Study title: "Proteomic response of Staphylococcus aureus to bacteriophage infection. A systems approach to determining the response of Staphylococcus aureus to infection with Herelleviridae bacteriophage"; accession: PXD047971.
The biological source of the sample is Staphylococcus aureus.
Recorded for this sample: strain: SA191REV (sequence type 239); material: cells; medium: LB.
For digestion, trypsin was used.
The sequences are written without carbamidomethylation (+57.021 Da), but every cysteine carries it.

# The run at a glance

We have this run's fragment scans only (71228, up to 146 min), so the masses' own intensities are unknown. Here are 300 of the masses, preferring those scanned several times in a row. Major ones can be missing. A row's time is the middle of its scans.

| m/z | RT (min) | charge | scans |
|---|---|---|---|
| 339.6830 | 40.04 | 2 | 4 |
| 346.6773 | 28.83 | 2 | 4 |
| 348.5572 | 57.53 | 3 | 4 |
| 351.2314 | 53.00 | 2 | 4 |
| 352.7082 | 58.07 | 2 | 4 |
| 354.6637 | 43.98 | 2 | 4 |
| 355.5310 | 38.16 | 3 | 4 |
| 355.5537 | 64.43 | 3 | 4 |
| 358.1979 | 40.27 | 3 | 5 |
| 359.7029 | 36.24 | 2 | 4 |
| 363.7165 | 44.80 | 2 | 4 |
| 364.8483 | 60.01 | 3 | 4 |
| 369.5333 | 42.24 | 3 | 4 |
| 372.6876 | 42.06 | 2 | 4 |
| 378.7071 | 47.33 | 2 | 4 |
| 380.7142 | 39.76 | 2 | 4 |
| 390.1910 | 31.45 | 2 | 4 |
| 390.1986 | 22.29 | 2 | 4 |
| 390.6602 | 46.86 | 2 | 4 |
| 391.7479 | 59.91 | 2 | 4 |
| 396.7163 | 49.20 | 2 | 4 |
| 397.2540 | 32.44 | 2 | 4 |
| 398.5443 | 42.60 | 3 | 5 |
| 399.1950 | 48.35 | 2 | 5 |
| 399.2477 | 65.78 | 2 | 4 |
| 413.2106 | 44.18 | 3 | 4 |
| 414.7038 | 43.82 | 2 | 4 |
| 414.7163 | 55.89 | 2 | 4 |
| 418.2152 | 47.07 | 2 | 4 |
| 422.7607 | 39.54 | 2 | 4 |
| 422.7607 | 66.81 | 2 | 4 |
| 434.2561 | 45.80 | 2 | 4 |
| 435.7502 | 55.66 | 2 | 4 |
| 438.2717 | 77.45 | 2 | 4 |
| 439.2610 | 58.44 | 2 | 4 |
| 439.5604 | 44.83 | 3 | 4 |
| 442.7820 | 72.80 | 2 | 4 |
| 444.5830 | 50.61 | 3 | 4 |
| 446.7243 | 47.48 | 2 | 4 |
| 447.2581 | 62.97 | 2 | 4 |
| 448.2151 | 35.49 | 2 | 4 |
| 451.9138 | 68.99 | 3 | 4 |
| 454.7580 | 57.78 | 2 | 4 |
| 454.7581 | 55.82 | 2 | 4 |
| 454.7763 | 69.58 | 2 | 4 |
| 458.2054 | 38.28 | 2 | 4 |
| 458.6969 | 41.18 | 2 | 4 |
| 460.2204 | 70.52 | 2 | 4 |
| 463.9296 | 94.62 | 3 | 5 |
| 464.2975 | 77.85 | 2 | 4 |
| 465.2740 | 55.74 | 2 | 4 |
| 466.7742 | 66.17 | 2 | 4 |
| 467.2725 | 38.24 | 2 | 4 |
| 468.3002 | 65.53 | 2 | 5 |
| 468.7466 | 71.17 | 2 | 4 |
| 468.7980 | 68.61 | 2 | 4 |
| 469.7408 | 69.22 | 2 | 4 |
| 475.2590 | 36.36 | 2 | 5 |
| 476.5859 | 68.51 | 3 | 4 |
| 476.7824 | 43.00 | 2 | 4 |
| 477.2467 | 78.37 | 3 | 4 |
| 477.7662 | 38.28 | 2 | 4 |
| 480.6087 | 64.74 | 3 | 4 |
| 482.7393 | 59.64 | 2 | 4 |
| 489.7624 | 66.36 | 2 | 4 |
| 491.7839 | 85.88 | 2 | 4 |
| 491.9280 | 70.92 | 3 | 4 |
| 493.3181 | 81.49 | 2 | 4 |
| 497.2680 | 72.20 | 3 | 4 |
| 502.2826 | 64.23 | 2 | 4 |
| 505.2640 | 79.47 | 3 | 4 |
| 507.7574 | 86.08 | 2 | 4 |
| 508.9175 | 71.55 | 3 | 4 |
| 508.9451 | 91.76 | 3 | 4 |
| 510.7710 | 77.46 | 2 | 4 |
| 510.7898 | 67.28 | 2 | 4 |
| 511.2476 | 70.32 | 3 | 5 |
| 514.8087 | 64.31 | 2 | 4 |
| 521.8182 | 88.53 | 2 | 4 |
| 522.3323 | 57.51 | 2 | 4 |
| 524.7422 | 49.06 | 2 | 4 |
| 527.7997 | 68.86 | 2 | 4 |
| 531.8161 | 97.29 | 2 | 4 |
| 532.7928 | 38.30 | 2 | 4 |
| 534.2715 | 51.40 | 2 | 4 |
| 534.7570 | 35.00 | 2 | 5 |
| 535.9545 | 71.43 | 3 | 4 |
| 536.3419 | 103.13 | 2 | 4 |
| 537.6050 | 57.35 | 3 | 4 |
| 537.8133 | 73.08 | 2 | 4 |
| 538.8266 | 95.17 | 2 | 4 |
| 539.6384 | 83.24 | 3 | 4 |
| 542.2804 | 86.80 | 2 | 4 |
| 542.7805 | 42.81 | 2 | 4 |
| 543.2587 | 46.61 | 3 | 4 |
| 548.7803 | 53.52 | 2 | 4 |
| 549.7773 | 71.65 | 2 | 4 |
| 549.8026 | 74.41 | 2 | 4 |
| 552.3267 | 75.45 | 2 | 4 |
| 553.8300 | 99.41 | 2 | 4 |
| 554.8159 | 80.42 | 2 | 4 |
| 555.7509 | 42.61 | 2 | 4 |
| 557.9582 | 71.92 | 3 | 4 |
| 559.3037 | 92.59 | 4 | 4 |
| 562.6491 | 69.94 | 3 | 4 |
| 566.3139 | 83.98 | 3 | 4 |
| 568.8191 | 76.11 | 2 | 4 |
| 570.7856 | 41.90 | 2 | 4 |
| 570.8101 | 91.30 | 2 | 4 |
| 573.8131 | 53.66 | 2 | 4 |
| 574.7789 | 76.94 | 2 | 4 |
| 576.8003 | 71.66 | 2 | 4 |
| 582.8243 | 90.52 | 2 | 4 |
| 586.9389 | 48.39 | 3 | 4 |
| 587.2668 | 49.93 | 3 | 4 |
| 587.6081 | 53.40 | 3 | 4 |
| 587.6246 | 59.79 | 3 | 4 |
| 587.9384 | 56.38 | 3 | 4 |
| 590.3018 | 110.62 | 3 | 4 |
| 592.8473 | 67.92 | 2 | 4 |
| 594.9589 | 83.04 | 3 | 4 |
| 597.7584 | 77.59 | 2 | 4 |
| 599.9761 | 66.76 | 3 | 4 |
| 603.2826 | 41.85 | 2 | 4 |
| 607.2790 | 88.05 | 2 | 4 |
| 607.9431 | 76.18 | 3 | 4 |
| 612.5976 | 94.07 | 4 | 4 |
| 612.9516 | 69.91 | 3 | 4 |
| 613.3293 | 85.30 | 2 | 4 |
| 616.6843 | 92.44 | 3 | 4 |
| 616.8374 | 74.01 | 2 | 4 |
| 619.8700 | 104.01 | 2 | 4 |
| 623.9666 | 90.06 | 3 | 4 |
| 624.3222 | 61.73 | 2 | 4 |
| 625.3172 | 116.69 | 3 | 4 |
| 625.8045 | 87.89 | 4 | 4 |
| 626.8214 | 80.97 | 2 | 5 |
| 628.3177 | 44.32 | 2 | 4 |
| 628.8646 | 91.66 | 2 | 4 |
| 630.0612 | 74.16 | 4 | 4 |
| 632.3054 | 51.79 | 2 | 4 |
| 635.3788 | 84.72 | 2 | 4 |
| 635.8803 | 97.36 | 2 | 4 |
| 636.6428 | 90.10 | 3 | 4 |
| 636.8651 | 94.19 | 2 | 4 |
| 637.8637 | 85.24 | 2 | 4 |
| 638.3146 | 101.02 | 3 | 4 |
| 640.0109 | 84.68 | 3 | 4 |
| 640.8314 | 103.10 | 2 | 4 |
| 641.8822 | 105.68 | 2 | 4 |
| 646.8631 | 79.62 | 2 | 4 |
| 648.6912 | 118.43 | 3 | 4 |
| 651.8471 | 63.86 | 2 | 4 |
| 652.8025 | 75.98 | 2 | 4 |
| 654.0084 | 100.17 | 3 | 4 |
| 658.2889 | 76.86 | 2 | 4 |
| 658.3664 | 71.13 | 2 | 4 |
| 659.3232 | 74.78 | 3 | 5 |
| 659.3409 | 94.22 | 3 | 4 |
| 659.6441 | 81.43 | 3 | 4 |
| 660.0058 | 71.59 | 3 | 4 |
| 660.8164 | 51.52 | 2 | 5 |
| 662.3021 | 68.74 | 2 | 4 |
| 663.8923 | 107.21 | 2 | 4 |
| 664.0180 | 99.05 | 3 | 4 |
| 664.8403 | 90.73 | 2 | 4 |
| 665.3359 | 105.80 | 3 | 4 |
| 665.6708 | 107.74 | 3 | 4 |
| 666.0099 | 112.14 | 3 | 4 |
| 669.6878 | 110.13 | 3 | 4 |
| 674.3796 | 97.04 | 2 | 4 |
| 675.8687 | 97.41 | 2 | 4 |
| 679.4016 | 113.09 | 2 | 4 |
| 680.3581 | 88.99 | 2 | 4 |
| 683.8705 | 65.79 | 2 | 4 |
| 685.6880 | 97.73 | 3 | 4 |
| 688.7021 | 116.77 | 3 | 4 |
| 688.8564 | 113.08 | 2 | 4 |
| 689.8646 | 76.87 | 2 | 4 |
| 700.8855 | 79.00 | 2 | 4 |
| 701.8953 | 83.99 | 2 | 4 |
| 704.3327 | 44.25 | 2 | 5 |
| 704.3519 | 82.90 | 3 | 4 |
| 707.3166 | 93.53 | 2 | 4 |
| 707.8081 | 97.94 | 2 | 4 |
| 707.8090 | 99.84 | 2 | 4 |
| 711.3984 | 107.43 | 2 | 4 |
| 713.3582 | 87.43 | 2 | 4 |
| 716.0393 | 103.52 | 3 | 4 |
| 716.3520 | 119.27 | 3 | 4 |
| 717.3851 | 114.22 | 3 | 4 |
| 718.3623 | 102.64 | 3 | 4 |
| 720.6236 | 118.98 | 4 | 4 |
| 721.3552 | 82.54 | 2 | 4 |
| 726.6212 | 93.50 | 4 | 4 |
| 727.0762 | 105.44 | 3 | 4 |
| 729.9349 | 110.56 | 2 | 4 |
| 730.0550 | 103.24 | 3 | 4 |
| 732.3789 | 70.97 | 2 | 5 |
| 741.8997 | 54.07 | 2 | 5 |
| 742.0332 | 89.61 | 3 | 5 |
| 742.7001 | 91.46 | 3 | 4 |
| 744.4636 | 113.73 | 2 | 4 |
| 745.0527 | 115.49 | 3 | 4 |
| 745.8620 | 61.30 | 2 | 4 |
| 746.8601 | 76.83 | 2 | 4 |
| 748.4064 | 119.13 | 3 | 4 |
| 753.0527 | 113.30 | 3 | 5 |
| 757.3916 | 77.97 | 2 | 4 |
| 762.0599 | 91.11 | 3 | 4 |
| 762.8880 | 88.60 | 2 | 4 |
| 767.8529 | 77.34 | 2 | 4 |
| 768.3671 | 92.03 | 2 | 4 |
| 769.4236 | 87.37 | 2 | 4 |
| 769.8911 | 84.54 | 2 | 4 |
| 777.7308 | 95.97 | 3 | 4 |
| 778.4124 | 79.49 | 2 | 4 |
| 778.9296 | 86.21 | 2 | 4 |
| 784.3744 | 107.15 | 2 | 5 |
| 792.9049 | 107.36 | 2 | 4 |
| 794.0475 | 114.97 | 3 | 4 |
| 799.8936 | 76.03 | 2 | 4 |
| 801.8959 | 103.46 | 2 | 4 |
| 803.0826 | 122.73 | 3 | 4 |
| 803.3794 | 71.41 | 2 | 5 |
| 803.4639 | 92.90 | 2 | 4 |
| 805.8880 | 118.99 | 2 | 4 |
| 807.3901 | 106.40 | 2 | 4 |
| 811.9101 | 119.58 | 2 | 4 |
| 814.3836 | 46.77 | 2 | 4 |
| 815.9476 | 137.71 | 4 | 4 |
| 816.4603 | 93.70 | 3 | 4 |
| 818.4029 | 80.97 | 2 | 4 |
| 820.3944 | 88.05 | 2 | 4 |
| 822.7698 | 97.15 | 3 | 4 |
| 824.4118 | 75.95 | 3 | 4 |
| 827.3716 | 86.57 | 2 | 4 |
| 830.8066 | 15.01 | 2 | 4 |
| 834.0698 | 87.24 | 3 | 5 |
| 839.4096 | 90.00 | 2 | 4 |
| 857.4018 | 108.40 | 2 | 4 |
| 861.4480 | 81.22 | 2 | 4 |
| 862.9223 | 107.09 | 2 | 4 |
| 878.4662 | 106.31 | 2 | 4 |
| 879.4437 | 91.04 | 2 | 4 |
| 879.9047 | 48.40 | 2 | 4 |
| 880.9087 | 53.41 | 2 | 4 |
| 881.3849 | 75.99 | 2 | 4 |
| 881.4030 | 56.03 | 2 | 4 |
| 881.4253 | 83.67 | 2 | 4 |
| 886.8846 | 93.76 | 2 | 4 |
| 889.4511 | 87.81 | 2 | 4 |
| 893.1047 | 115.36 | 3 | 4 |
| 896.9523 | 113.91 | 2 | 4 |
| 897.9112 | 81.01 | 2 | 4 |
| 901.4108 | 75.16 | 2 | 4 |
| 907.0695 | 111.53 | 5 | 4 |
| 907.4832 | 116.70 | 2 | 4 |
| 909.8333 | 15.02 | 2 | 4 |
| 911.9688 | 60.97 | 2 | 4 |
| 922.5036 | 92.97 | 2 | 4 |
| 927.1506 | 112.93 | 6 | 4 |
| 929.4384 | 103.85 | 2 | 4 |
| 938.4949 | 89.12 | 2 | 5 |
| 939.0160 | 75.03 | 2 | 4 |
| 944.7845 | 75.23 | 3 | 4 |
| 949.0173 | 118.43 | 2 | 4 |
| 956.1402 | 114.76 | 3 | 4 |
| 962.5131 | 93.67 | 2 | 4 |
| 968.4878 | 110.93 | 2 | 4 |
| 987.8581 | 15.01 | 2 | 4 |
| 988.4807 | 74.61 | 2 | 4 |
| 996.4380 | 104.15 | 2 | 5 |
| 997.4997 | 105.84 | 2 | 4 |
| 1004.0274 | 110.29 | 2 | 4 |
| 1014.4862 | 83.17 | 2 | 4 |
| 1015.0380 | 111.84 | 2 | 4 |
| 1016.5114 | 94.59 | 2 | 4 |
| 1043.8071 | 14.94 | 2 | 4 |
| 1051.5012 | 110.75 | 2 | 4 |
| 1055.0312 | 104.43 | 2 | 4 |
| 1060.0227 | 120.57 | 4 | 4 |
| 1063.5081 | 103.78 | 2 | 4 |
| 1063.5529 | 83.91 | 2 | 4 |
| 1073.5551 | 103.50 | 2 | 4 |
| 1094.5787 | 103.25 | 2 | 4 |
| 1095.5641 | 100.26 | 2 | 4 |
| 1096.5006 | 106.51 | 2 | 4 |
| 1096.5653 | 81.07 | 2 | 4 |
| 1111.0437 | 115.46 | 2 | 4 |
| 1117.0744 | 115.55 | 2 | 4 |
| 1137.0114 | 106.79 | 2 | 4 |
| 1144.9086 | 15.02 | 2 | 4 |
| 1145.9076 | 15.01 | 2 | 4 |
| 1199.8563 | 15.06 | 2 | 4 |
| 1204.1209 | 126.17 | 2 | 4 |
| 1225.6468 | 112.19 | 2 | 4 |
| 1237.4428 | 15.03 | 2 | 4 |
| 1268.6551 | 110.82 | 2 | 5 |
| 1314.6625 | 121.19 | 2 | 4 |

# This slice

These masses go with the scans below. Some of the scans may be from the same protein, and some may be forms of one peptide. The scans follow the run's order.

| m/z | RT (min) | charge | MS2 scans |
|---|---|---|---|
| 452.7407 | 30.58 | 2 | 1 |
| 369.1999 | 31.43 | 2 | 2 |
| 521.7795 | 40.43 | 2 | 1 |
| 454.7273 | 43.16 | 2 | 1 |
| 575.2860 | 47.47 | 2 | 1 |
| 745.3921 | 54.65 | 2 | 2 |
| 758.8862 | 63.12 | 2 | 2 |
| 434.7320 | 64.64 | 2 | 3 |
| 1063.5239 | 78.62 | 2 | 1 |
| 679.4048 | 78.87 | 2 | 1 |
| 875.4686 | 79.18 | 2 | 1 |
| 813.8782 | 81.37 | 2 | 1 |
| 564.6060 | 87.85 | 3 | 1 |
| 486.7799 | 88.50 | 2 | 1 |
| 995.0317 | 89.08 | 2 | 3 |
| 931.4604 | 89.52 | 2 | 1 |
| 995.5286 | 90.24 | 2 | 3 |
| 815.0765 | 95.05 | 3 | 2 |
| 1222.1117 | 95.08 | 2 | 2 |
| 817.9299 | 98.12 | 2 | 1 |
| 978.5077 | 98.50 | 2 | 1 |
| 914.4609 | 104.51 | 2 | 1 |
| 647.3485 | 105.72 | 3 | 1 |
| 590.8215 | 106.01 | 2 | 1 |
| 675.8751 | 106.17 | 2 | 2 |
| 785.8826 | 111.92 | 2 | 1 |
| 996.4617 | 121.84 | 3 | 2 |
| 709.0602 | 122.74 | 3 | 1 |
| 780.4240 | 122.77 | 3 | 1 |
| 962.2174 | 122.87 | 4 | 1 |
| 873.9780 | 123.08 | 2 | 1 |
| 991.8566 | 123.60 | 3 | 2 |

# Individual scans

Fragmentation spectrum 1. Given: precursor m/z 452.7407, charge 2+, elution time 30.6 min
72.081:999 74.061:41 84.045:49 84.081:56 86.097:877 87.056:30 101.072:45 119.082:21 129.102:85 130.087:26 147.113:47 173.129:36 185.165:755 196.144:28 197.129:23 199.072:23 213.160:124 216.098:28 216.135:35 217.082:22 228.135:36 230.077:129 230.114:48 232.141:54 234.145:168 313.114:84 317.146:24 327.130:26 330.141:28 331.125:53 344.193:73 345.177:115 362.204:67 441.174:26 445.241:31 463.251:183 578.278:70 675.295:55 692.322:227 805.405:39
Peak labels: y1 147.113 | y2 234.145 | y3 362.204 | y4 463.251 | y5 578.278 | y6 692.322 | y7 805.405 | b2 213.160 | y1-18 129.102 | y1-17 130.087 | y2-18 216.135 | y3-18 344.193 | y3-17 345.177 | y4-18 445.241 | y6-17 675.295 | a2 185.165 | DT-18 internal 199.072 | QS internal 216.098 | DT internal 217.082 | LN internal 228.135 | ND internal 230.077 | TQ internal 230.114 | NDT-18 internal 313.114 | TQS internal 317.146 | NDT internal 331.125 | imm(V) 72.081 | imm(T) 74.061 | imm(Q-17) 84.045 | imm(K-17) 84.081 | imm(L/I) 86.097 | imm(N) 87.056 | imm(Q) 101.072
Best candidate: VLNDTQSK
Estimated confidence: high
Other candidates: nothing close

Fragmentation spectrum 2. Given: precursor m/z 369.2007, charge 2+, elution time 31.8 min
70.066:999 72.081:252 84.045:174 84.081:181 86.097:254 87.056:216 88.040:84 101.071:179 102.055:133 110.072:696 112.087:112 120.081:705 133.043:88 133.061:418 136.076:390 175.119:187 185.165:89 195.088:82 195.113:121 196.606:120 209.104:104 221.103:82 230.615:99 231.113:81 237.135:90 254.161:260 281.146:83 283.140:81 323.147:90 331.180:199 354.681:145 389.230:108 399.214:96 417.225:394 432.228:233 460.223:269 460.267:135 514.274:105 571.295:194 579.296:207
Peak labels: none made
Best candidate: none found

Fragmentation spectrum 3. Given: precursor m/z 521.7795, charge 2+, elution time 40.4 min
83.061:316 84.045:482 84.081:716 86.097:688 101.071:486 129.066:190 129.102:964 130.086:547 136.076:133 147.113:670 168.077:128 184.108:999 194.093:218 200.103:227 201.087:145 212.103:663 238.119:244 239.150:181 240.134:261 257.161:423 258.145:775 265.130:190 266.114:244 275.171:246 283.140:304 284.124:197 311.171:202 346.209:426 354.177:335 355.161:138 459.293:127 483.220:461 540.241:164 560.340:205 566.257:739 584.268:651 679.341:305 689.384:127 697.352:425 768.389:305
Peak labels: y1 147.113 | y2 275.171 | y3 346.209 | y4 459.293 | y5 560.340 | y6 689.384 | b2 212.103 | b3 283.140 | b4 354.177 | b5 483.220 | b6 584.268 | b7 697.352 | b8 768.389 | y1-18 129.102 | y1-17 130.086 | y2-18 257.161 | y2-17 258.145 | b2-18 194.093 | b3-18 265.130 | b3-17 266.114 | b6-18 566.257 | b7-18 679.341 | a1 101.071 | a2 184.108 | AQ internal 200.103 | AE internal 201.087 | T[Dehydrated]AAE internal 355.161 | imm(E-18) 84.045 | imm(K-17) 84.081 | imm(L/I) 86.097
Best candidate: QT[Dehydrated]AAETLAQK
Estimated confidence: fairly high
Other candidates: nothing close

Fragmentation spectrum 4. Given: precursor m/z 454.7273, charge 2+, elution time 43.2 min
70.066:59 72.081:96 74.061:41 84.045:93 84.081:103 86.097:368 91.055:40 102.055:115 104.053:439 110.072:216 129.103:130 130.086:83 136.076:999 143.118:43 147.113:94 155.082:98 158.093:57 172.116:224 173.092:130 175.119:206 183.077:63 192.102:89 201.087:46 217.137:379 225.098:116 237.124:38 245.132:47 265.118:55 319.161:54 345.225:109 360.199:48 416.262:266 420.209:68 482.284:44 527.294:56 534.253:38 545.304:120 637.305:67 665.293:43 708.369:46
Peak labels: y1 175.119 | y3 345.225 | y4 416.262 | y5 545.304 | y6 708.369 | b2 201.087 | y1-17 158.093 | y5-18 527.294 | b2-18 183.077 | a1 102.055 | a2 173.092 | imm(E-18) 84.045 | imm(L/I) 86.097 | imm(Y) 136.076
Best candidate: EAYEAGIR
Estimated confidence: high
Other candidates: nothing close

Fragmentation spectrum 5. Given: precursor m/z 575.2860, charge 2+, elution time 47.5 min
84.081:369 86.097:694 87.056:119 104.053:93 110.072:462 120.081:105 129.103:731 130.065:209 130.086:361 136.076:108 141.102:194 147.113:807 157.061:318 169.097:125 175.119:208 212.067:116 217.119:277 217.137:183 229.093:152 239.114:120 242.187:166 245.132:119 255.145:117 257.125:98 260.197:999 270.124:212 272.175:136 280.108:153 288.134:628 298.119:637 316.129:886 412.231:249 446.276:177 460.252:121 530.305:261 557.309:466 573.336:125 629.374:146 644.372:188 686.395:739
Peak labels: y1 175.119 | y2 272.175 | y4 460.252 | y5 573.336 | y6 644.372 | b2 229.093 | y2-17 255.145 | b2-17 212.067 | a1 87.056 | imm(L/I) 86.097 | imm(Y) 136.076
Best candidate: NNNYAISTPR
Estimated confidence: fairly high
Other candidates: nothing close

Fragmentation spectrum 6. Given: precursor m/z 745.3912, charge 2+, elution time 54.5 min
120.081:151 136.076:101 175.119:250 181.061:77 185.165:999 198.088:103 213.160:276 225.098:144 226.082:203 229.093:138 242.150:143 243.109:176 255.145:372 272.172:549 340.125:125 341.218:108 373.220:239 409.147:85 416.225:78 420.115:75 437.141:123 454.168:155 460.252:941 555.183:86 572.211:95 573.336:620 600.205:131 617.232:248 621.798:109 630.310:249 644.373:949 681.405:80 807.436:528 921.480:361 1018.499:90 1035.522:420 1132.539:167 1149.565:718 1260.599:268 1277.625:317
Against scan 5, the neutral mass is about 340.21 Da heavier. Recurring here: that scan's y1, y2, y4, y5 and y6.
Peak labels: y1 175.119 | y2 272.172 | y3 373.220 | y4 460.252 | y5 573.336 | y6 644.373 | y7 807.436 | y8 921.480 | y9 1035.522 | y10 1149.565 | y11 1277.625 | b2 213.160 | b3 341.218 | y2-17 255.145 | y9-17 1018.499 | y10-17 1132.539 | y11-17 1260.599 | y11-18^2 630.310 | a2 185.165 | NN internal 229.093 | IQ internal 242.150 | QN internal 243.109 | imm(Y) 136.076
Best candidate: VIQNNNYAISTPR
Estimated confidence: high
Other candidates: nothing close

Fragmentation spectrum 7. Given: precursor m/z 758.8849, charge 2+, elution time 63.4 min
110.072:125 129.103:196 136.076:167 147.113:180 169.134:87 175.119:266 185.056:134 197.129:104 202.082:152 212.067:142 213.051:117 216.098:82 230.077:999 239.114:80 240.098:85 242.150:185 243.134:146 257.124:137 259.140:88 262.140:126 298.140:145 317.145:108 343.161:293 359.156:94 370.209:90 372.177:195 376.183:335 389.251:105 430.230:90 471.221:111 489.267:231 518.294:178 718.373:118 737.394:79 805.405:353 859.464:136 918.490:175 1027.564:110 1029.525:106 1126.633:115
Peak labels: y1 147.113 | y2 262.140 | y3 376.183 | y4 489.267 | y6 718.373 | y7 805.405 | y8 918.490 | b2 230.077 | b3 343.161 | b4 471.221 | y1-18 129.103 | y3-17 359.156 | y9-17 1029.525 | b2-18 212.067 | b2-17 213.051 | a2 202.082 | LQ internal 242.150 | QQ internal 257.124 | STQ internal 317.145 | LQQ internal 370.209 | QIST internal 430.230
Best candidate: DNLQQISTQINDK
Estimated confidence: high
Other candidates: nothing close

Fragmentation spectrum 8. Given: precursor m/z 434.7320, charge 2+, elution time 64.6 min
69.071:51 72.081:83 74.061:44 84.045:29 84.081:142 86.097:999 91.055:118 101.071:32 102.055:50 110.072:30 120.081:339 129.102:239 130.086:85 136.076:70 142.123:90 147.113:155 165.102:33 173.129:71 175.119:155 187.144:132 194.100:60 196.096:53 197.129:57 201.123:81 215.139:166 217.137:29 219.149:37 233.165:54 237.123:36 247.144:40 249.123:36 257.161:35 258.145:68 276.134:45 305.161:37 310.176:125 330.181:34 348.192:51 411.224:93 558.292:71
Peak labels: y1 147.113 | y1-18 129.102 | y1-17 130.086 | y2-18 257.161 | y2-17 258.145 | y5-17^2 305.161 | a2 215.139 | FQ internal 276.134 | imm(E-18) 84.045 | imm(K-17) 84.081 | imm(L/I) 86.097 | imm(Q) 101.071 | imm(E) 102.055 | imm(F) 120.081
Best candidate: LEGFFQK
Estimated confidence: low
Other candidates: nothing close

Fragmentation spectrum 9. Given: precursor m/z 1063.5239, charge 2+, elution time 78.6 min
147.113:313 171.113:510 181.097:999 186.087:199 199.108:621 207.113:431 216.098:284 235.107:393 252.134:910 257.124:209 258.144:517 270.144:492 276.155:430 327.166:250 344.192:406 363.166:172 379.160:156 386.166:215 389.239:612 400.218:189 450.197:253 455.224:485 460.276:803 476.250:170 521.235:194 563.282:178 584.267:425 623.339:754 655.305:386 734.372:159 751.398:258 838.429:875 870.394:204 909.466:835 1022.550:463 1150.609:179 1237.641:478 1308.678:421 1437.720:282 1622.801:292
Peak labels: y1 147.113 | y2 276.155 | y3 389.239 | y4 460.276 | y5 623.339 | y6 751.398 | y7 838.429 | y8 909.466 | y9 1022.550 | y10 1150.609 | y11 1237.641 | y12 1308.678 | y13 1437.720 | y15 1622.801 | b2 235.107 | y2-18 258.144 | y6-17 734.372 | a2 207.113 | PT-28 internal 171.113 | PT-18 internal 181.097 | GQ internal 186.087 | PT internal 199.108 | SQ internal 216.098 | APT-18 internal 252.134 | AGQ internal 257.124 | APT internal 270.144 | PTAG internal 327.166 | QYA internal 363.166 | SQY internal 379.160 | AGQE internal 386.166 | ASQL internal 400.218 | ASQY internal 450.197 | PTAGQ internal 455.224 | QYAL internal 476.250 | PTAGQE internal 584.267
Best candidate: YAPTAGQEASQLASQYALEK
Estimated confidence: high
Other candidates: nothing close

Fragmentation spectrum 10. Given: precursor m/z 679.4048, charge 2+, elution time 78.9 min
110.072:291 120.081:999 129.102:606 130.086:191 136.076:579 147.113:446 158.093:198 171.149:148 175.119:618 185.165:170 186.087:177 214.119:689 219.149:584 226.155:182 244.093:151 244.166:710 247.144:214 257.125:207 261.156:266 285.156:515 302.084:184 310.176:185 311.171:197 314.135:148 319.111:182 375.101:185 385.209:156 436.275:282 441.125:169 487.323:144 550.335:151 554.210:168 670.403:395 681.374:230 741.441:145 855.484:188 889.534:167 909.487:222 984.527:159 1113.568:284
Peak labels: y1 147.113 | y2 261.156 | y4 487.323 | y8 889.534 | b2 214.119 | b3 285.156 | y1-18 129.102 | y1-17 130.086 | precursor-18^2 670.403 | NAA internal 257.125
Best candidate: VNAAISTTLLINK
Estimated confidence: high
Other candidates: nothing close

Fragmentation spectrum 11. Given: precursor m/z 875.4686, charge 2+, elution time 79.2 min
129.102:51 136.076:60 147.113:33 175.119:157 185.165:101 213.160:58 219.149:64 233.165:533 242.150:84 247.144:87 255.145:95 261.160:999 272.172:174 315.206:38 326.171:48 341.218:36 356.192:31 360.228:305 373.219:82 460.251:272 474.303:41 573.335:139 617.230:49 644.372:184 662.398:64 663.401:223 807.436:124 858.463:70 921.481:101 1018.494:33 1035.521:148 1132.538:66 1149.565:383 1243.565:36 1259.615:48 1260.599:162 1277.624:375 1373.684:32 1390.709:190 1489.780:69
Compared with scan 6, this peptide measures about 260.15 Da heavier. Recurring here: scan 6's y4, y5, y6, y7, y8, y9, y10 and y11.
Peak labels: y1 175.119 | y2 272.172 | y3 373.219 | y4 460.251 | y5 573.335 | y6 644.372 | y7 807.436 | y8 921.481 | y9 1035.521 | y10 1149.565 | y11 1277.624 | y12 1390.709 | y13 1489.780 | b2 261.160 | b3 360.228 | y2-17 255.145 | y3-17 356.192 | y9-17 1018.494 | y10-17 1132.538 | y11-18 1259.615 | y11-17 1260.599 | y12-17 1373.684 | a2 233.165 | VI-28 internal 185.165 | VI internal 213.160 | FV-28 internal 219.149 | IQ internal 242.150 | FV internal 247.144 | VIQ internal 341.218 | imm(Y) 136.076
Best candidate: IFVIQNNNYAISTPR
Estimated confidence: high
Other candidates: nothing close

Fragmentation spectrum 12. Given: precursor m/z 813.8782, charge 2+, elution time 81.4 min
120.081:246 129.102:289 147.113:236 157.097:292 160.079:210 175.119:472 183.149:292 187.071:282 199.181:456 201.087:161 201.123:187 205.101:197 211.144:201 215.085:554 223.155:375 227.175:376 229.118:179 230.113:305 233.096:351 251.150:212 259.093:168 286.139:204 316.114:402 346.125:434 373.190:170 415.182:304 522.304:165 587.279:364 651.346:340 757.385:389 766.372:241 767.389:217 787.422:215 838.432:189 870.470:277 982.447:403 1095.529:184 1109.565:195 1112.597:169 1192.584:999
Peak labels: y1 175.119 | y4 522.304 | y5 651.346 | y6 766.372 | y8 982.447 | y9 1095.529 | y10 1192.584 | b2 233.096 | b2-18 215.085 | b3-18 346.125 | a2 205.101 | DEA internal 316.114
Best candidate: MTMAPLTDDEAYIR
Estimated confidence: high
Other candidates: nothing close

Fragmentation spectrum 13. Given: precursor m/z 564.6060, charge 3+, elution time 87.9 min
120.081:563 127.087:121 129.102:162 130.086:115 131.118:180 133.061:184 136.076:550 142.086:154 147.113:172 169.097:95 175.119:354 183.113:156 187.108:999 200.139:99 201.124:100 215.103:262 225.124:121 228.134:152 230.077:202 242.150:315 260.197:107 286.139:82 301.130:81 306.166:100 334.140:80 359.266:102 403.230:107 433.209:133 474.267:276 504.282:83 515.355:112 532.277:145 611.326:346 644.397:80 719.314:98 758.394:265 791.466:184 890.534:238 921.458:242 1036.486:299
Peak labels: y1 175.119 | y3 403.230 | y4 474.267 | y5 611.326 | y5^2 306.166 | y6 758.394 | y7 921.458 | y8 1036.486 | b2 215.103 | a2 187.108 | IN-28 internal 200.139 | IN internal 228.134 | ND internal 230.077 | imm(F) 120.081 | imm(Y) 136.076
Best candidate: DVINDVDYFHALDR
Estimated confidence: high
Other candidates: nothing close

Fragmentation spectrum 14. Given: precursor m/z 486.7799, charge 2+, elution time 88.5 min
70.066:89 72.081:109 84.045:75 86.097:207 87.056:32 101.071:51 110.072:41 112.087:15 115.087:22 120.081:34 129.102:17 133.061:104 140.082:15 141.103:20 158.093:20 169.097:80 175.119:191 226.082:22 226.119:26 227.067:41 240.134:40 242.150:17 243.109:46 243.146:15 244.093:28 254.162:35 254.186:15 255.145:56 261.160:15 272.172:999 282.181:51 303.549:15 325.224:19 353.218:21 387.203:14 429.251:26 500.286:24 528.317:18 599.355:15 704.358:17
Peak labels: y1 133.061 | b2 169.097 | b3 240.134 | b4 353.218 | b5 500.286 | b6 599.355 | y2-18 243.109 | y2-17 244.093 | a2 141.103 | a4 325.224 | PAI internal 282.181 | PAIF internal 429.251 | PAIFV internal 528.317 | imm(P) 70.066 | imm(V) 72.081 | imm(Q-17) 84.045 | imm(L/I) 86.097 | imm(N) 87.056 | imm(Q) 101.071 | imm(F) 120.081
Best candidate: APAIFVIQN
Estimated confidence: fairly high
Other candidates: nothing close

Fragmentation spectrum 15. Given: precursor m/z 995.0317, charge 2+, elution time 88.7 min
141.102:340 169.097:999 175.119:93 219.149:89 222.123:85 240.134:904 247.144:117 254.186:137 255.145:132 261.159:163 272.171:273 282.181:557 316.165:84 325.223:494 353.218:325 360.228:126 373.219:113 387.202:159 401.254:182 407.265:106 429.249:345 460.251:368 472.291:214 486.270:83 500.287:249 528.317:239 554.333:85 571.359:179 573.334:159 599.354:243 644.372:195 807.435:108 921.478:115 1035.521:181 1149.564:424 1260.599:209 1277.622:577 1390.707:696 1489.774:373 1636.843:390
Against scan 11, this peptide measures about 239.13 Da heavier. Shared peaks include that scan's y6, y7, y8, y9, y10, y11, y12 and y13. Shifted by that mass: that scan's b2 to 500.287 (b5 here), b3 to 599.354 (b6 here).
Peak labels: y1 175.119 | y2 272.171 | y3 373.219 | y4 460.251 | y5 573.334 | y6 644.372 | y7 807.435 | y8 921.478 | y9 1035.521 | y10 1149.564 | y11 1277.622 | y12 1390.707 | y13 1489.774 | y14 1636.843 | b2 169.097 | b3 240.134 | b4 353.218 | b5 500.287 | b6 599.354 | y2-17 255.145 | y11-17 1260.599 | b3-18 222.123 | a2 141.102 | a4 325.223 | a5 472.291 | a6 571.359 | FV-28 internal 219.149 | FV internal 247.144 | IF internal 261.159 | PAI internal 282.181 | IFV internal 360.228 | PAIF internal 429.249 | PAIFV internal 528.317
Best candidate: APAIFVIQNNNYAISTPR
Estimated confidence: high
Other candidates: nothing close

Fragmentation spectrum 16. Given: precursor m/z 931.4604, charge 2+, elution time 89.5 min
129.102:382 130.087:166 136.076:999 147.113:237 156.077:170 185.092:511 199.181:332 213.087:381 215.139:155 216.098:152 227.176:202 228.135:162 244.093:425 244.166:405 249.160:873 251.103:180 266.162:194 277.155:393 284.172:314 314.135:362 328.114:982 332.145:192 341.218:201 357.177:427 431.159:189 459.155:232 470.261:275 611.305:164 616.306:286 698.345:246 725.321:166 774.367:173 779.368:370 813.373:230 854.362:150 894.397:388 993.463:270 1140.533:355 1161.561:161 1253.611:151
Peak labels: y1 147.113 | y5 611.305 | y6 774.367 | b2 227.176 | b3 341.218 | b4 470.261 | y1-18 129.102 | y1-17 130.087 | a2 199.181 | INE internal 357.177 | imm(Y) 136.076
Best candidate: IINEIINYDYSTFEK
Estimated confidence: fairly high
Other candidates: nothing close

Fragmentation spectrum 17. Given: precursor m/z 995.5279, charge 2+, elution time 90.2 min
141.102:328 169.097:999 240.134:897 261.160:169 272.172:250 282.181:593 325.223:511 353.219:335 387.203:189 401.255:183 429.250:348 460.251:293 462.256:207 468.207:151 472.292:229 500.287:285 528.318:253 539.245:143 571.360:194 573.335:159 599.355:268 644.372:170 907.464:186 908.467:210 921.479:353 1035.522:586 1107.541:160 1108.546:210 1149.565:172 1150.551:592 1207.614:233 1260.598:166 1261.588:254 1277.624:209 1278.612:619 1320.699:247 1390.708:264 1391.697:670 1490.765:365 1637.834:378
Relative to scan 15, this peptide measures about 0.99 Da heavier. The peaks in common include scan 15's b5, b6, y2, y4, y5, y6, y8 and y9. Shifted by that mass: that scan's y10 to 1150.551, y11 to 1278.612, y12 to 1391.697, y13 to 1490.765, y14 to 1637.834.
Peak labels: y2 272.172 | y4 460.251 | y5 573.335 | y6 644.372 | y8 921.479 | y9 1035.522 | y10 1150.551 | y11 1278.612 | y12 1391.697 | y13 1490.765 | y14 1637.834 | b2 169.097 | b3 240.134 | b4 353.219 | b5 500.287 | b6 599.355 | y11-18 1260.598 | y11-17 1261.588 | a2 141.102 | a4 325.223 | a5 472.292 | a6 571.360 | IF internal 261.160 | PAI internal 282.181 | PAIF internal 429.250 | PAIFV internal 528.318
Best candidate: APAIFVIQN[Deamidated]NNYAISTPR
Estimated confidence: fairly high
Other candidates: APAIFVIQ[Deamidated]NNNYAISTPR, very low

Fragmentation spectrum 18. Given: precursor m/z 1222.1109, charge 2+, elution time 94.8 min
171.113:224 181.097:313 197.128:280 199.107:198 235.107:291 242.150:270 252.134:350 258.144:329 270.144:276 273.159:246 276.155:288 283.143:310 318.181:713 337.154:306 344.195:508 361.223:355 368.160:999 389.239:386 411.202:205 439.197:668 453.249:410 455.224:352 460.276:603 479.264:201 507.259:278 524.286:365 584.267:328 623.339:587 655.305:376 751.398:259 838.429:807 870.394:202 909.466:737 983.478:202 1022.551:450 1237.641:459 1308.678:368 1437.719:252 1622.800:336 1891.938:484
Compared with scan 9, this peptide measures about 317.17 Da heavier. Recurring here: that scan's y6, y7, y8, y9, y11, y12, y13 and y15.
Peak labels: y2 276.155 | y3 389.239 | y4 460.276 | y5 623.339 | y6 751.398 | y7 838.429 | y8 909.466 | y9 1022.551 | y11 1237.641 | y12 1308.678 | y13 1437.719 | y15 1622.800 | y18 1891.938 | b2 171.113 | b3 318.181 | y2-18 258.144 | PT-18 internal 181.097 | PT internal 199.107 | YA internal 235.107 | QL internal 242.150 | APT-18 internal 252.134 | APT internal 270.144 | GFY internal 368.160 | GFYA internal 439.197 | PTAGQ internal 455.224 | PTAGQE internal 584.267
Best candidate: LGFYAPTAGQEASQLASQYALEK
Estimated confidence: high
Other candidates: nothing close

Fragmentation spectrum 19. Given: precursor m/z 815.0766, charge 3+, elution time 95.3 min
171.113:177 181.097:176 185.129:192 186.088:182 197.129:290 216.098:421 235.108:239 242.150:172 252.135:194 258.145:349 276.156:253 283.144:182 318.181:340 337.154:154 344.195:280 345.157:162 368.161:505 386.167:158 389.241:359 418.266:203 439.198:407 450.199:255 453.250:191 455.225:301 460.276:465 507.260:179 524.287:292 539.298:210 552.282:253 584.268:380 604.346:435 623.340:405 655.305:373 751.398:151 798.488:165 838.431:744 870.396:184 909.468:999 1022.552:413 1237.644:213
Same neutral mass as scan 18, in a different charge state and at about the same time. Recurring here: scan 18's y3, y4, y5, y6, y7, y8, y9 and y11.
Peak labels: y2 276.156 | y3 389.241 | y4 460.276 | y5 623.340 | y6 751.398 | y7 838.431 | y8 909.468 | y9 1022.552 | y11 1237.644 | b2 171.113 | b3 318.181 | b5 552.282 | y2-18 258.145 | a5 524.287 | LA internal 185.129 | GQ internal 186.088 | SQ internal 216.098 | YA internal 235.108 | QL internal 242.150 | GFY internal 368.161 | AGQE internal 386.167 | GFYA internal 439.198 | ASQY internal 450.199 | PTAGQ internal 455.225 | PTAGQE internal 584.268
Best candidate: LGFYAPTAGQEASQLASQYALEK
Estimated confidence: high
Other candidates: nothing close

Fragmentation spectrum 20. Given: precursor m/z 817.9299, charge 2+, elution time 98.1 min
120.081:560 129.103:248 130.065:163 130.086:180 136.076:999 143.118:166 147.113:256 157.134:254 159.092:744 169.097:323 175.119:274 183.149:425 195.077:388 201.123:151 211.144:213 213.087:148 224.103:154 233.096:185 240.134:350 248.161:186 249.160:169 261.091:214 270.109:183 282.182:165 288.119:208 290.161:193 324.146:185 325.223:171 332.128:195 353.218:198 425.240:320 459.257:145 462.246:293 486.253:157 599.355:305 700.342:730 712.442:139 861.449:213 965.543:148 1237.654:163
Compared with scan 15, this peptide measures about 354.20 Da lighter. Recurring here: that scan's b2, b3, b4 and b6.
Peak labels: b2 169.097 | b3 240.134 | b4 353.218 | b6 599.355 | b7 712.442 | y2-18 201.123 | a4 325.223 | PAI internal 282.182 | imm(F) 120.081 | imm(Y) 136.076
Best candidate: APAIFVIQNNNYAIS
Estimated confidence: medium
Other candidates: nothing close

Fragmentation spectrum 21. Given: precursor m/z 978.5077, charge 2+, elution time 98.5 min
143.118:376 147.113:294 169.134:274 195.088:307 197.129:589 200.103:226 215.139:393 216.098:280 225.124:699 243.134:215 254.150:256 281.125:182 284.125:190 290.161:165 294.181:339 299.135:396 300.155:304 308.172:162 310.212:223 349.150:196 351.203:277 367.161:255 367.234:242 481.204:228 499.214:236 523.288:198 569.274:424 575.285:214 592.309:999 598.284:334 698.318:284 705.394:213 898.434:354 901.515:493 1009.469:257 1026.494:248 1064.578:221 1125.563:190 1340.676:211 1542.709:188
Peak labels: y1 147.113 | b2 195.088 | b3 308.172 | b3-18 290.161
Best candidate: HGIALEDVDQFIDDLKK
Estimated confidence: low
Other candidates: nothing close
Probable second peptide in the scan: ELGISDNTVQSLESMGFK (2+), giving b2 243.134 | y2 294.181 | b3 300.155 | y3 351.203 | y5 569.274 | y6 698.318 | y8 898.434 | y9 1026.494 | y10 1125.563 | y14 1542.709

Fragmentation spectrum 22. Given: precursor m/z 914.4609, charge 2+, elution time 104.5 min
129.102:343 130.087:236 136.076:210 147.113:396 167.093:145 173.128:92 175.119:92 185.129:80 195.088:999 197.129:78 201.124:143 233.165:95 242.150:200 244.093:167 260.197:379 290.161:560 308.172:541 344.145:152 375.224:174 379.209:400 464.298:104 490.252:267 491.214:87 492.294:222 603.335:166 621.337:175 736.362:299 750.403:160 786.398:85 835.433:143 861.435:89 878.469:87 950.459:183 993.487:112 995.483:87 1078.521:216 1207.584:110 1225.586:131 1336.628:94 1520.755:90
Peak labels: y1 147.113 | y2 260.197 | y3 375.224 | y4 490.252 | y5 603.335 | y6 750.403 | y7 878.469 | y8 993.487 | y10 1207.584 | y11 1336.628 | y13 1520.755 | b2 195.088 | b3 308.172 | b4 379.209 | b5 492.294 | b6 621.337 | b7 736.362 | b8 835.433 | b9 950.459 | b10 1078.521 | b11 1225.586 | y1-18 129.102 | y1-17 130.087 | y7-17 861.435 | b3-18 290.161 | a2 167.093 | a5 464.298 | IA internal 185.129 | GIA internal 242.150 | DQ internal 244.093 | EDV internal 344.145 | FIDD internal 491.214
Best candidate: HGIALEDVDQFIDDLK
Estimated confidence: high
Other candidates: nothing close

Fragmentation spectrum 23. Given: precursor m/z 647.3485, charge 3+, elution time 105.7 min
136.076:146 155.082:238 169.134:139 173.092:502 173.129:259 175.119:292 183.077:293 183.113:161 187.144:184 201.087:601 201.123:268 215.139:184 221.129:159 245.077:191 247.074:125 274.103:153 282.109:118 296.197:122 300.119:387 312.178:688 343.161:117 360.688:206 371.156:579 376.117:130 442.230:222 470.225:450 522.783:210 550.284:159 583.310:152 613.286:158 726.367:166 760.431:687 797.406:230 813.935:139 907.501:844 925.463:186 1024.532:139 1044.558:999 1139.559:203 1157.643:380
Peak labels: y1 175.119 | y7 760.431 | y8 907.501 | y9 1044.558 | y9^2 522.783 | y10 1157.643 | y15^2 813.935 | b2 201.087 | b6 613.286 | b2-18 183.077 | a2 173.092 | SL-28 internal 173.129 | SL-18 internal 183.113 | SL internal 201.123 | SDA internal 274.103 | PSD-18 internal 282.109 | PSD internal 300.119 | PSDA internal 371.156 | PSDAV internal 470.225 | PSDAVI internal 583.310
Best candidate: EALPSDAVIHFIGSLQSR
Estimated confidence: fairly high
Other candidates: nothing close

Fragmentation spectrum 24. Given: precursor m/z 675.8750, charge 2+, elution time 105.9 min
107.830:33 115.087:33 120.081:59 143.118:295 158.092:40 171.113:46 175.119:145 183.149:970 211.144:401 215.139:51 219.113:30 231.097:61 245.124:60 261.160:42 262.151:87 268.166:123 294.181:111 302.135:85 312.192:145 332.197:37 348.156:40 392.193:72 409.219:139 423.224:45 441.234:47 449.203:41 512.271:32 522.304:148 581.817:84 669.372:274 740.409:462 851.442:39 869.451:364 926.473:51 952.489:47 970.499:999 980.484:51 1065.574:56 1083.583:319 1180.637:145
Peak labels: y1 175.119 | y2 262.151 | y3 409.219 | y4 522.304 | y5 669.372 | y6 740.409 | y7 869.451 | y8 970.499 | y9 1083.583 | y10 1180.637 | b2 171.113 | b3 268.166 | y1-17 158.092 | y2-17 245.124 | y3-17 392.193 | y7-18 851.442 | y8-18 952.489 | y9-18 1065.574 | y10-18^2 581.817 | a2 143.118 | LP-28 internal 183.149 | LP internal 211.144 | LT internal 215.139 | AF internal 219.113 | TE internal 231.097 | FL internal 261.160 | PLT-18 internal 294.181 | TEA internal 302.135 | PLT internal 312.192 | AFL internal 332.197 | EAF internal 348.156 | PLTE internal 441.234 | TEAF internal 449.203 | PLTEA internal 512.271 | imm(F) 120.081
Best candidate: GLPLTEAFLFSR
Estimated confidence: high
Other candidates: nothing close

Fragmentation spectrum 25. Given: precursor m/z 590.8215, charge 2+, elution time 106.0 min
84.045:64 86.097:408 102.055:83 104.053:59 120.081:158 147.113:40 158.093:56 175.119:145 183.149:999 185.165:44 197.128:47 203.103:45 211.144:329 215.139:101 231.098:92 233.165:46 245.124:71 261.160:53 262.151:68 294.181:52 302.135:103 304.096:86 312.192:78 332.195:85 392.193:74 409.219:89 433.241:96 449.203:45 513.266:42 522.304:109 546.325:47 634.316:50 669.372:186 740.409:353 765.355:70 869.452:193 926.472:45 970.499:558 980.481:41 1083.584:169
Compared with scan 24, the neutral mass is about 170.11 Da lighter. The peaks in common include scan 24's y2, y3, y4, y5, y6, y7, y8 and y9.
Peak labels: y1 175.119 | y2 262.151 | y3 409.219 | y4 522.304 | y5 669.372 | y6 740.409 | y7 869.452 | y8 970.499 | y9 1083.584 | b2 211.144 | b3 312.192 | y1-17 158.093 | y2-17 245.124 | y3-17 392.193 | b3-18 294.181 | a2 183.149 | LT-18 internal 197.128 | TE-28 internal 203.103 | LT internal 215.139 | TE internal 231.098 | FL-28 internal 233.165 | FL internal 261.160 | TEA internal 302.135 | AFL internal 332.195 | TEAF internal 449.203 | imm(E-18) 84.045 | imm(L/I) 86.097 | imm(E) 102.055 | imm(F) 120.081
Best candidate: PLTEAFLFSR
Estimated confidence: high
Other candidates: nothing close

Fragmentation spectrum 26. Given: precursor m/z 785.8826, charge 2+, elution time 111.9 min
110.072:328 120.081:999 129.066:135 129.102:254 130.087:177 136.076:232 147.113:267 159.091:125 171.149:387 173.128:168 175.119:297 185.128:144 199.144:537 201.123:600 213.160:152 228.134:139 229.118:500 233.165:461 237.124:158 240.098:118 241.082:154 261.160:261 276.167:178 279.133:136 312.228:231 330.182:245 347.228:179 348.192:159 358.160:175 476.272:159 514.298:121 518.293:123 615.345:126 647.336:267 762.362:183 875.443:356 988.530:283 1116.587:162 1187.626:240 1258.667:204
Peak labels: none made
Best candidate: unassigned

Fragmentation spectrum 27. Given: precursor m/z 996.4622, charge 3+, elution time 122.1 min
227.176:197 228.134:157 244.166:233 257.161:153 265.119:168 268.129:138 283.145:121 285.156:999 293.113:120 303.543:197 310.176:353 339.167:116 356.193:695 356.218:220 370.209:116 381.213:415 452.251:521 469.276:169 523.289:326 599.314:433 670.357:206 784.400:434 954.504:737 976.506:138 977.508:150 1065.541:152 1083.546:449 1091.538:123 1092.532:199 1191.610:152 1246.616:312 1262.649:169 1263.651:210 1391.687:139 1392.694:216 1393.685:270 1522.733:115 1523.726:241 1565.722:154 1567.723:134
Peak labels: y2 310.176 | y3 381.213 | y4 452.251 | y5 523.289 | y6 670.357 | y7 784.400 | y9 954.504 | y10 1083.546 | y11 1246.616 | y12 1393.685 | y14 1565.722 | b3 285.156 | b4 356.193 | b5 469.276 | y10-18 1065.541 | b3-17 268.129 | b4-17 339.167 | a3 257.161 | IN internal 228.134 | TY internal 265.119 | YE internal 293.113
Best candidate: NAVAITYTGDGGSSQGDFYEGINFAAAYK
Estimated confidence: high
Other candidates: nothing close
Probable second peptide in the scan: ILELMEAVDTYIPTPER (2+), giving b2 227.176 | b3 356.218 | y5 599.314 | y8 976.506 | y9 1091.538

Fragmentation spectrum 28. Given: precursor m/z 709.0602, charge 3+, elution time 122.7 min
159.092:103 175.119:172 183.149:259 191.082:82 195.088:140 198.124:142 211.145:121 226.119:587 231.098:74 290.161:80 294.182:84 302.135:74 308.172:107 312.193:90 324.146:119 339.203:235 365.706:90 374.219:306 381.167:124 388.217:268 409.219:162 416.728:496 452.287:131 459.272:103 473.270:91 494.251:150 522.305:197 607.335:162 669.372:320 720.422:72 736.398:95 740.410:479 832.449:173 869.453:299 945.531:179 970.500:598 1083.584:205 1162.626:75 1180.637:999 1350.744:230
Against scan 24, this peptide measures about 774.42 Da heavier. Recurring here: that scan's y3, y4, y5, y6, y7, y8, y9 and y10. Shifted by that mass: that scan's b2 to 945.531 (b8 here).
Peak labels: y1 175.119 | y3 409.219 | y4 522.305 | y5 669.372 | y6 740.410 | y7 869.453 | y8 970.500 | y9 1083.584 | y10 1180.637 | y12 1350.744 | b2 226.119 | b3 339.203 | b4 452.287 | b6^2 388.217 | b7 832.449 | b7^2 416.728 | b8 945.531 | b8^2 473.270 | y10-18 1162.626 | a2 198.124 | LP-28 internal 183.149 | HG internal 195.088 | LP internal 211.145 | TE internal 231.098 | PLT-18 internal 294.182 | TEA internal 302.135 | HGL internal 308.172 | PLT internal 312.193 | WH internal 324.146 | WHG internal 381.167 | IWHG internal 494.251 | imm(W) 159.092
Best candidate: PQIIWHGLPLTEAFLFSR
Estimated confidence: high
Other candidates: nothing close

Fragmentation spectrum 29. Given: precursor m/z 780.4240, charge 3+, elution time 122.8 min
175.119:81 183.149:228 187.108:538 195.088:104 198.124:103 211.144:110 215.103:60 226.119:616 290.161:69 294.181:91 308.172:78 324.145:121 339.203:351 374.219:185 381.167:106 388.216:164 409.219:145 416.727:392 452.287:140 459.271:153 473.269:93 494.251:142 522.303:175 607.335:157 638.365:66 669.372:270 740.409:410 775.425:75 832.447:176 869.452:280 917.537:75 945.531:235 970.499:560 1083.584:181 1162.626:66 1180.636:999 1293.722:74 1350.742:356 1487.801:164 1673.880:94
Relative to scan 28, this peptide measures about 214.09 Da heavier. Recurring here: that scan's y4, y5, y6, y7, y8, y9, y10 and y12.
Peak labels: y1 175.119 | y3 409.219 | y4 522.303 | y5 669.372 | y6 740.409 | y7 869.452 | y8 970.499 | y9 1083.584 | y10 1180.636 | y11 1293.722 | y12 1350.742 | y13 1487.801 | y14 1673.880 | b2 215.103 | y10-18 1162.626 | a2 187.108 | LP-28 internal 183.149 | HG internal 195.088 | PQ-28 internal 198.124 | LP internal 211.144 | PQ internal 226.119 | HGL internal 308.172 | WH internal 324.145 | PQI internal 339.203 | WHG internal 381.167 | PQII internal 452.287 | IWHG internal 494.251 | PQIIW internal 638.365 | PQIIWH internal 775.425
Best candidate: DVPQIIWHGLPLTEAFLFSR
Estimated confidence: high
Other candidates: nothing close

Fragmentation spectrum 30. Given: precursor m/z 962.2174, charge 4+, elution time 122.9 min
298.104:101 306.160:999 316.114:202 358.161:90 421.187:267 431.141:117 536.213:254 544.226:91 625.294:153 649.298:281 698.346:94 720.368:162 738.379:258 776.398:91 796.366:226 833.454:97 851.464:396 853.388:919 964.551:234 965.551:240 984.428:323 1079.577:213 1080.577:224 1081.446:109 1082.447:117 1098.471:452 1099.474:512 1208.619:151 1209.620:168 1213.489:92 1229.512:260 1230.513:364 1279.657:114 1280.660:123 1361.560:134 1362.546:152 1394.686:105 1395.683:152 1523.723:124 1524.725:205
Peak labels: y6 776.398 | y12^2 738.379
Best candidate: FEMVQILDENGNVVNEDLVPDLTDEQLVELMER
Estimated confidence: low
Other candidates: nothing close

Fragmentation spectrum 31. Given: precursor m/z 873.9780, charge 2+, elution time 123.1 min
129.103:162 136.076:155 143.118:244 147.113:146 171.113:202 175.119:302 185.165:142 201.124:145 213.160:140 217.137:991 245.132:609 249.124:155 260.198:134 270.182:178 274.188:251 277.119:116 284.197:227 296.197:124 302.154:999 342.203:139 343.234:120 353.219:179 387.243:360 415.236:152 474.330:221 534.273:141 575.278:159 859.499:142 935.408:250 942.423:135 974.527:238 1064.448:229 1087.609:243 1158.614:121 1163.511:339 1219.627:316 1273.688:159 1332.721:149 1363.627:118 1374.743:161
Peak labels: y1 147.113 | y2 260.198 | y4 474.330 | y11 1219.627 | y12 1332.721 | b2 245.132 | b3 302.154 | b4 415.236 | y1-18 129.103 | a2 217.137 | a4 387.243 | IGI internal 284.197
Best candidate: MIGIIGAMEEEVTILK
Estimated confidence: fairly high
Other candidates: nothing close
Probable second peptide in the scan: IGVLTVVEGSTDEEAAR (2+), giving b2 171.113 | y1 175.119 | b3 270.182 | y5 575.278 | y9 935.408 | y10 1064.448

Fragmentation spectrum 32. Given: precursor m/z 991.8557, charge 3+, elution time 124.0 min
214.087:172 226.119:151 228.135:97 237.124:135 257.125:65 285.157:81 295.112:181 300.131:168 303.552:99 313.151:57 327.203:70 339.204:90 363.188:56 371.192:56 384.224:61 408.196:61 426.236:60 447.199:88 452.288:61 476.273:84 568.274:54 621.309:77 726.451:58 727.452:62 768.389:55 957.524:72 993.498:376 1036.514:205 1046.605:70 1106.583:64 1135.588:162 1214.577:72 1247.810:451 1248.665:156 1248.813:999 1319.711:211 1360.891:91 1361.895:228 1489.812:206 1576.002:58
Peak labels: y2 237.124 | b3 300.131 | b4 447.199 | b12 1214.577
Best candidate: GNQFPEGVNALSPQIIIGAQYIQAAGVAF
Estimated confidence: low
Other candidates: nothing close

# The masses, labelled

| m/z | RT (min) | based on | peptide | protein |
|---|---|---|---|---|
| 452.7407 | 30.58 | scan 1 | VLNDTQSK | pdhA |
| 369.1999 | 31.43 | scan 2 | not assigned | - |
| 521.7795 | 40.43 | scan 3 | QT[Dehydrated]AAETLAQK | pdhA |
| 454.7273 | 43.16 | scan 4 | EAYEAGIR | Pyridoxal phosphate homeostasis protein (A0A5S9I3I2) |
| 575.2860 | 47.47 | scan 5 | NNNYAISTPR | pdhA |
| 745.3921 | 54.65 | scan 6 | VIQNNNYAISTPR | pdhA |
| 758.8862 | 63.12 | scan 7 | DNLQQISTQINDK | Pyridoxal phosphate homeostasis protein (A0A5S9I3I2) |
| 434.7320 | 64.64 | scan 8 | LEGFFQK (uncertain) | Pyridoxal phosphate homeostasis protein (A0A5S9I3I2), if the peptide is right |
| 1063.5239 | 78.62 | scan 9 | YAPTAGQEASQLASQYALEK | pdhA |
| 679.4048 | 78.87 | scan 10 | VNAAISTTLLINK | mtnN |
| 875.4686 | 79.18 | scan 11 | IFVIQNNNYAISTPR | pdhA |
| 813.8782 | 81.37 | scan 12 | MTMAPLTDDEAYIR | Pyridoxal phosphate homeostasis protein (A0A5S9I3I2) |
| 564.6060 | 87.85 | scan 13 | DVINDVDYFHALDR | Pyridoxal phosphate homeostasis protein (A0A5S9I3I2) |
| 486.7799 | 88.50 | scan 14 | APAIFVIQN | pdhA |
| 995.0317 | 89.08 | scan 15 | APAIFVIQNNNYAISTPR | pdhA |
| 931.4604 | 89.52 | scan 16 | IINEIINYDYSTFEK | VWFA domain-containing protein (A0A5S9I4E8) |
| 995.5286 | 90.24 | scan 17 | APAIFVIQN[Deamidated]NNYAISTPR (site uncertain) | pdhA |
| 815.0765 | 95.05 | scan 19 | LGFYAPTAGQEASQLASQYALEK | pdhA |
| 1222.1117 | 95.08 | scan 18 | LGFYAPTAGQEASQLASQYALEK | pdhA |
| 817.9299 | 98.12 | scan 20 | APAIFVIQNNNYAIS (uncertain) | pdhA, if the peptide is right |
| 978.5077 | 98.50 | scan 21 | HGIALEDVDQFIDDLKK (uncertain) | Pyridoxal phosphate homeostasis protein (A0A5S9I3I2), if the peptide is right |
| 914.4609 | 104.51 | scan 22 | HGIALEDVDQFIDDLK | Pyridoxal phosphate homeostasis protein (A0A5S9I3I2) |
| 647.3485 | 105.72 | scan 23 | EALPSDAVIHFIGSLQSR | Pyridoxal phosphate homeostasis protein (A0A5S9I3I2) |
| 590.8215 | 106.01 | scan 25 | PLTEAFLFSR | pdhA |
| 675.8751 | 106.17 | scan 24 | GLPLTEAFLFSR | pdhA |
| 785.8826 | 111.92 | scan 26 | not assigned | - |
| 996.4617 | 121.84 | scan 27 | NAVAITYTGDGGSSQGDFYEGINFAAAYK | pdhA |
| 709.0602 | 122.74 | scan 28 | PQIIWHGLPLTEAFLFSR | pdhA |
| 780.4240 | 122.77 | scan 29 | DVPQIIWHGLPLTEAFLFSR | pdhA |
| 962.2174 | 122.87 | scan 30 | FEMVQILDENGNVVNEDLVPDLTDEQLVELMER (uncertain) | pdhA, if the peptide is right |
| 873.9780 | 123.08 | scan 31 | MIGIIGAMEEEVTILK | mtnN |
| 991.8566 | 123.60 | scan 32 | GNQFPEGVNALSPQIIIGAQYIQAAGVAF (uncertain) | pdhA, if the peptide is right |

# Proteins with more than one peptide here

- Scans 1, 3, 5, 6, 9, 11, 14, 15, 17, 18, 19, 24, 25, 27, 28 and 29: 14 peptides of Pyruvate dehydrogenase E1 component subunit alpha (pdhA, P60089). These scans cover residues 14-21, 74-96, 106-125, 166-212 and 215-224 of its 370 residues. Scans 20, 30 and 32 may belong here too.
- Scans 4, 7, 12, 13, 22 and 23: 6 peptides of Pyridoxal phosphate homeostasis protein (AS572_05115, A0A5S9I3I2). These scans cover residues 5-17, 43-50, 65-82, 86-99, 129-144 and 155-168 of its 224 residues. Scans 8 and 21 may belong here too.
- Scans 10 and 31: 2 peptides of 5'-methylthioadenosine/S-adenosylhomocysteine nucleosidase (mtnN, Q99TQ0). These scans cover residues 1-16 and 52-64 of its 228 residues.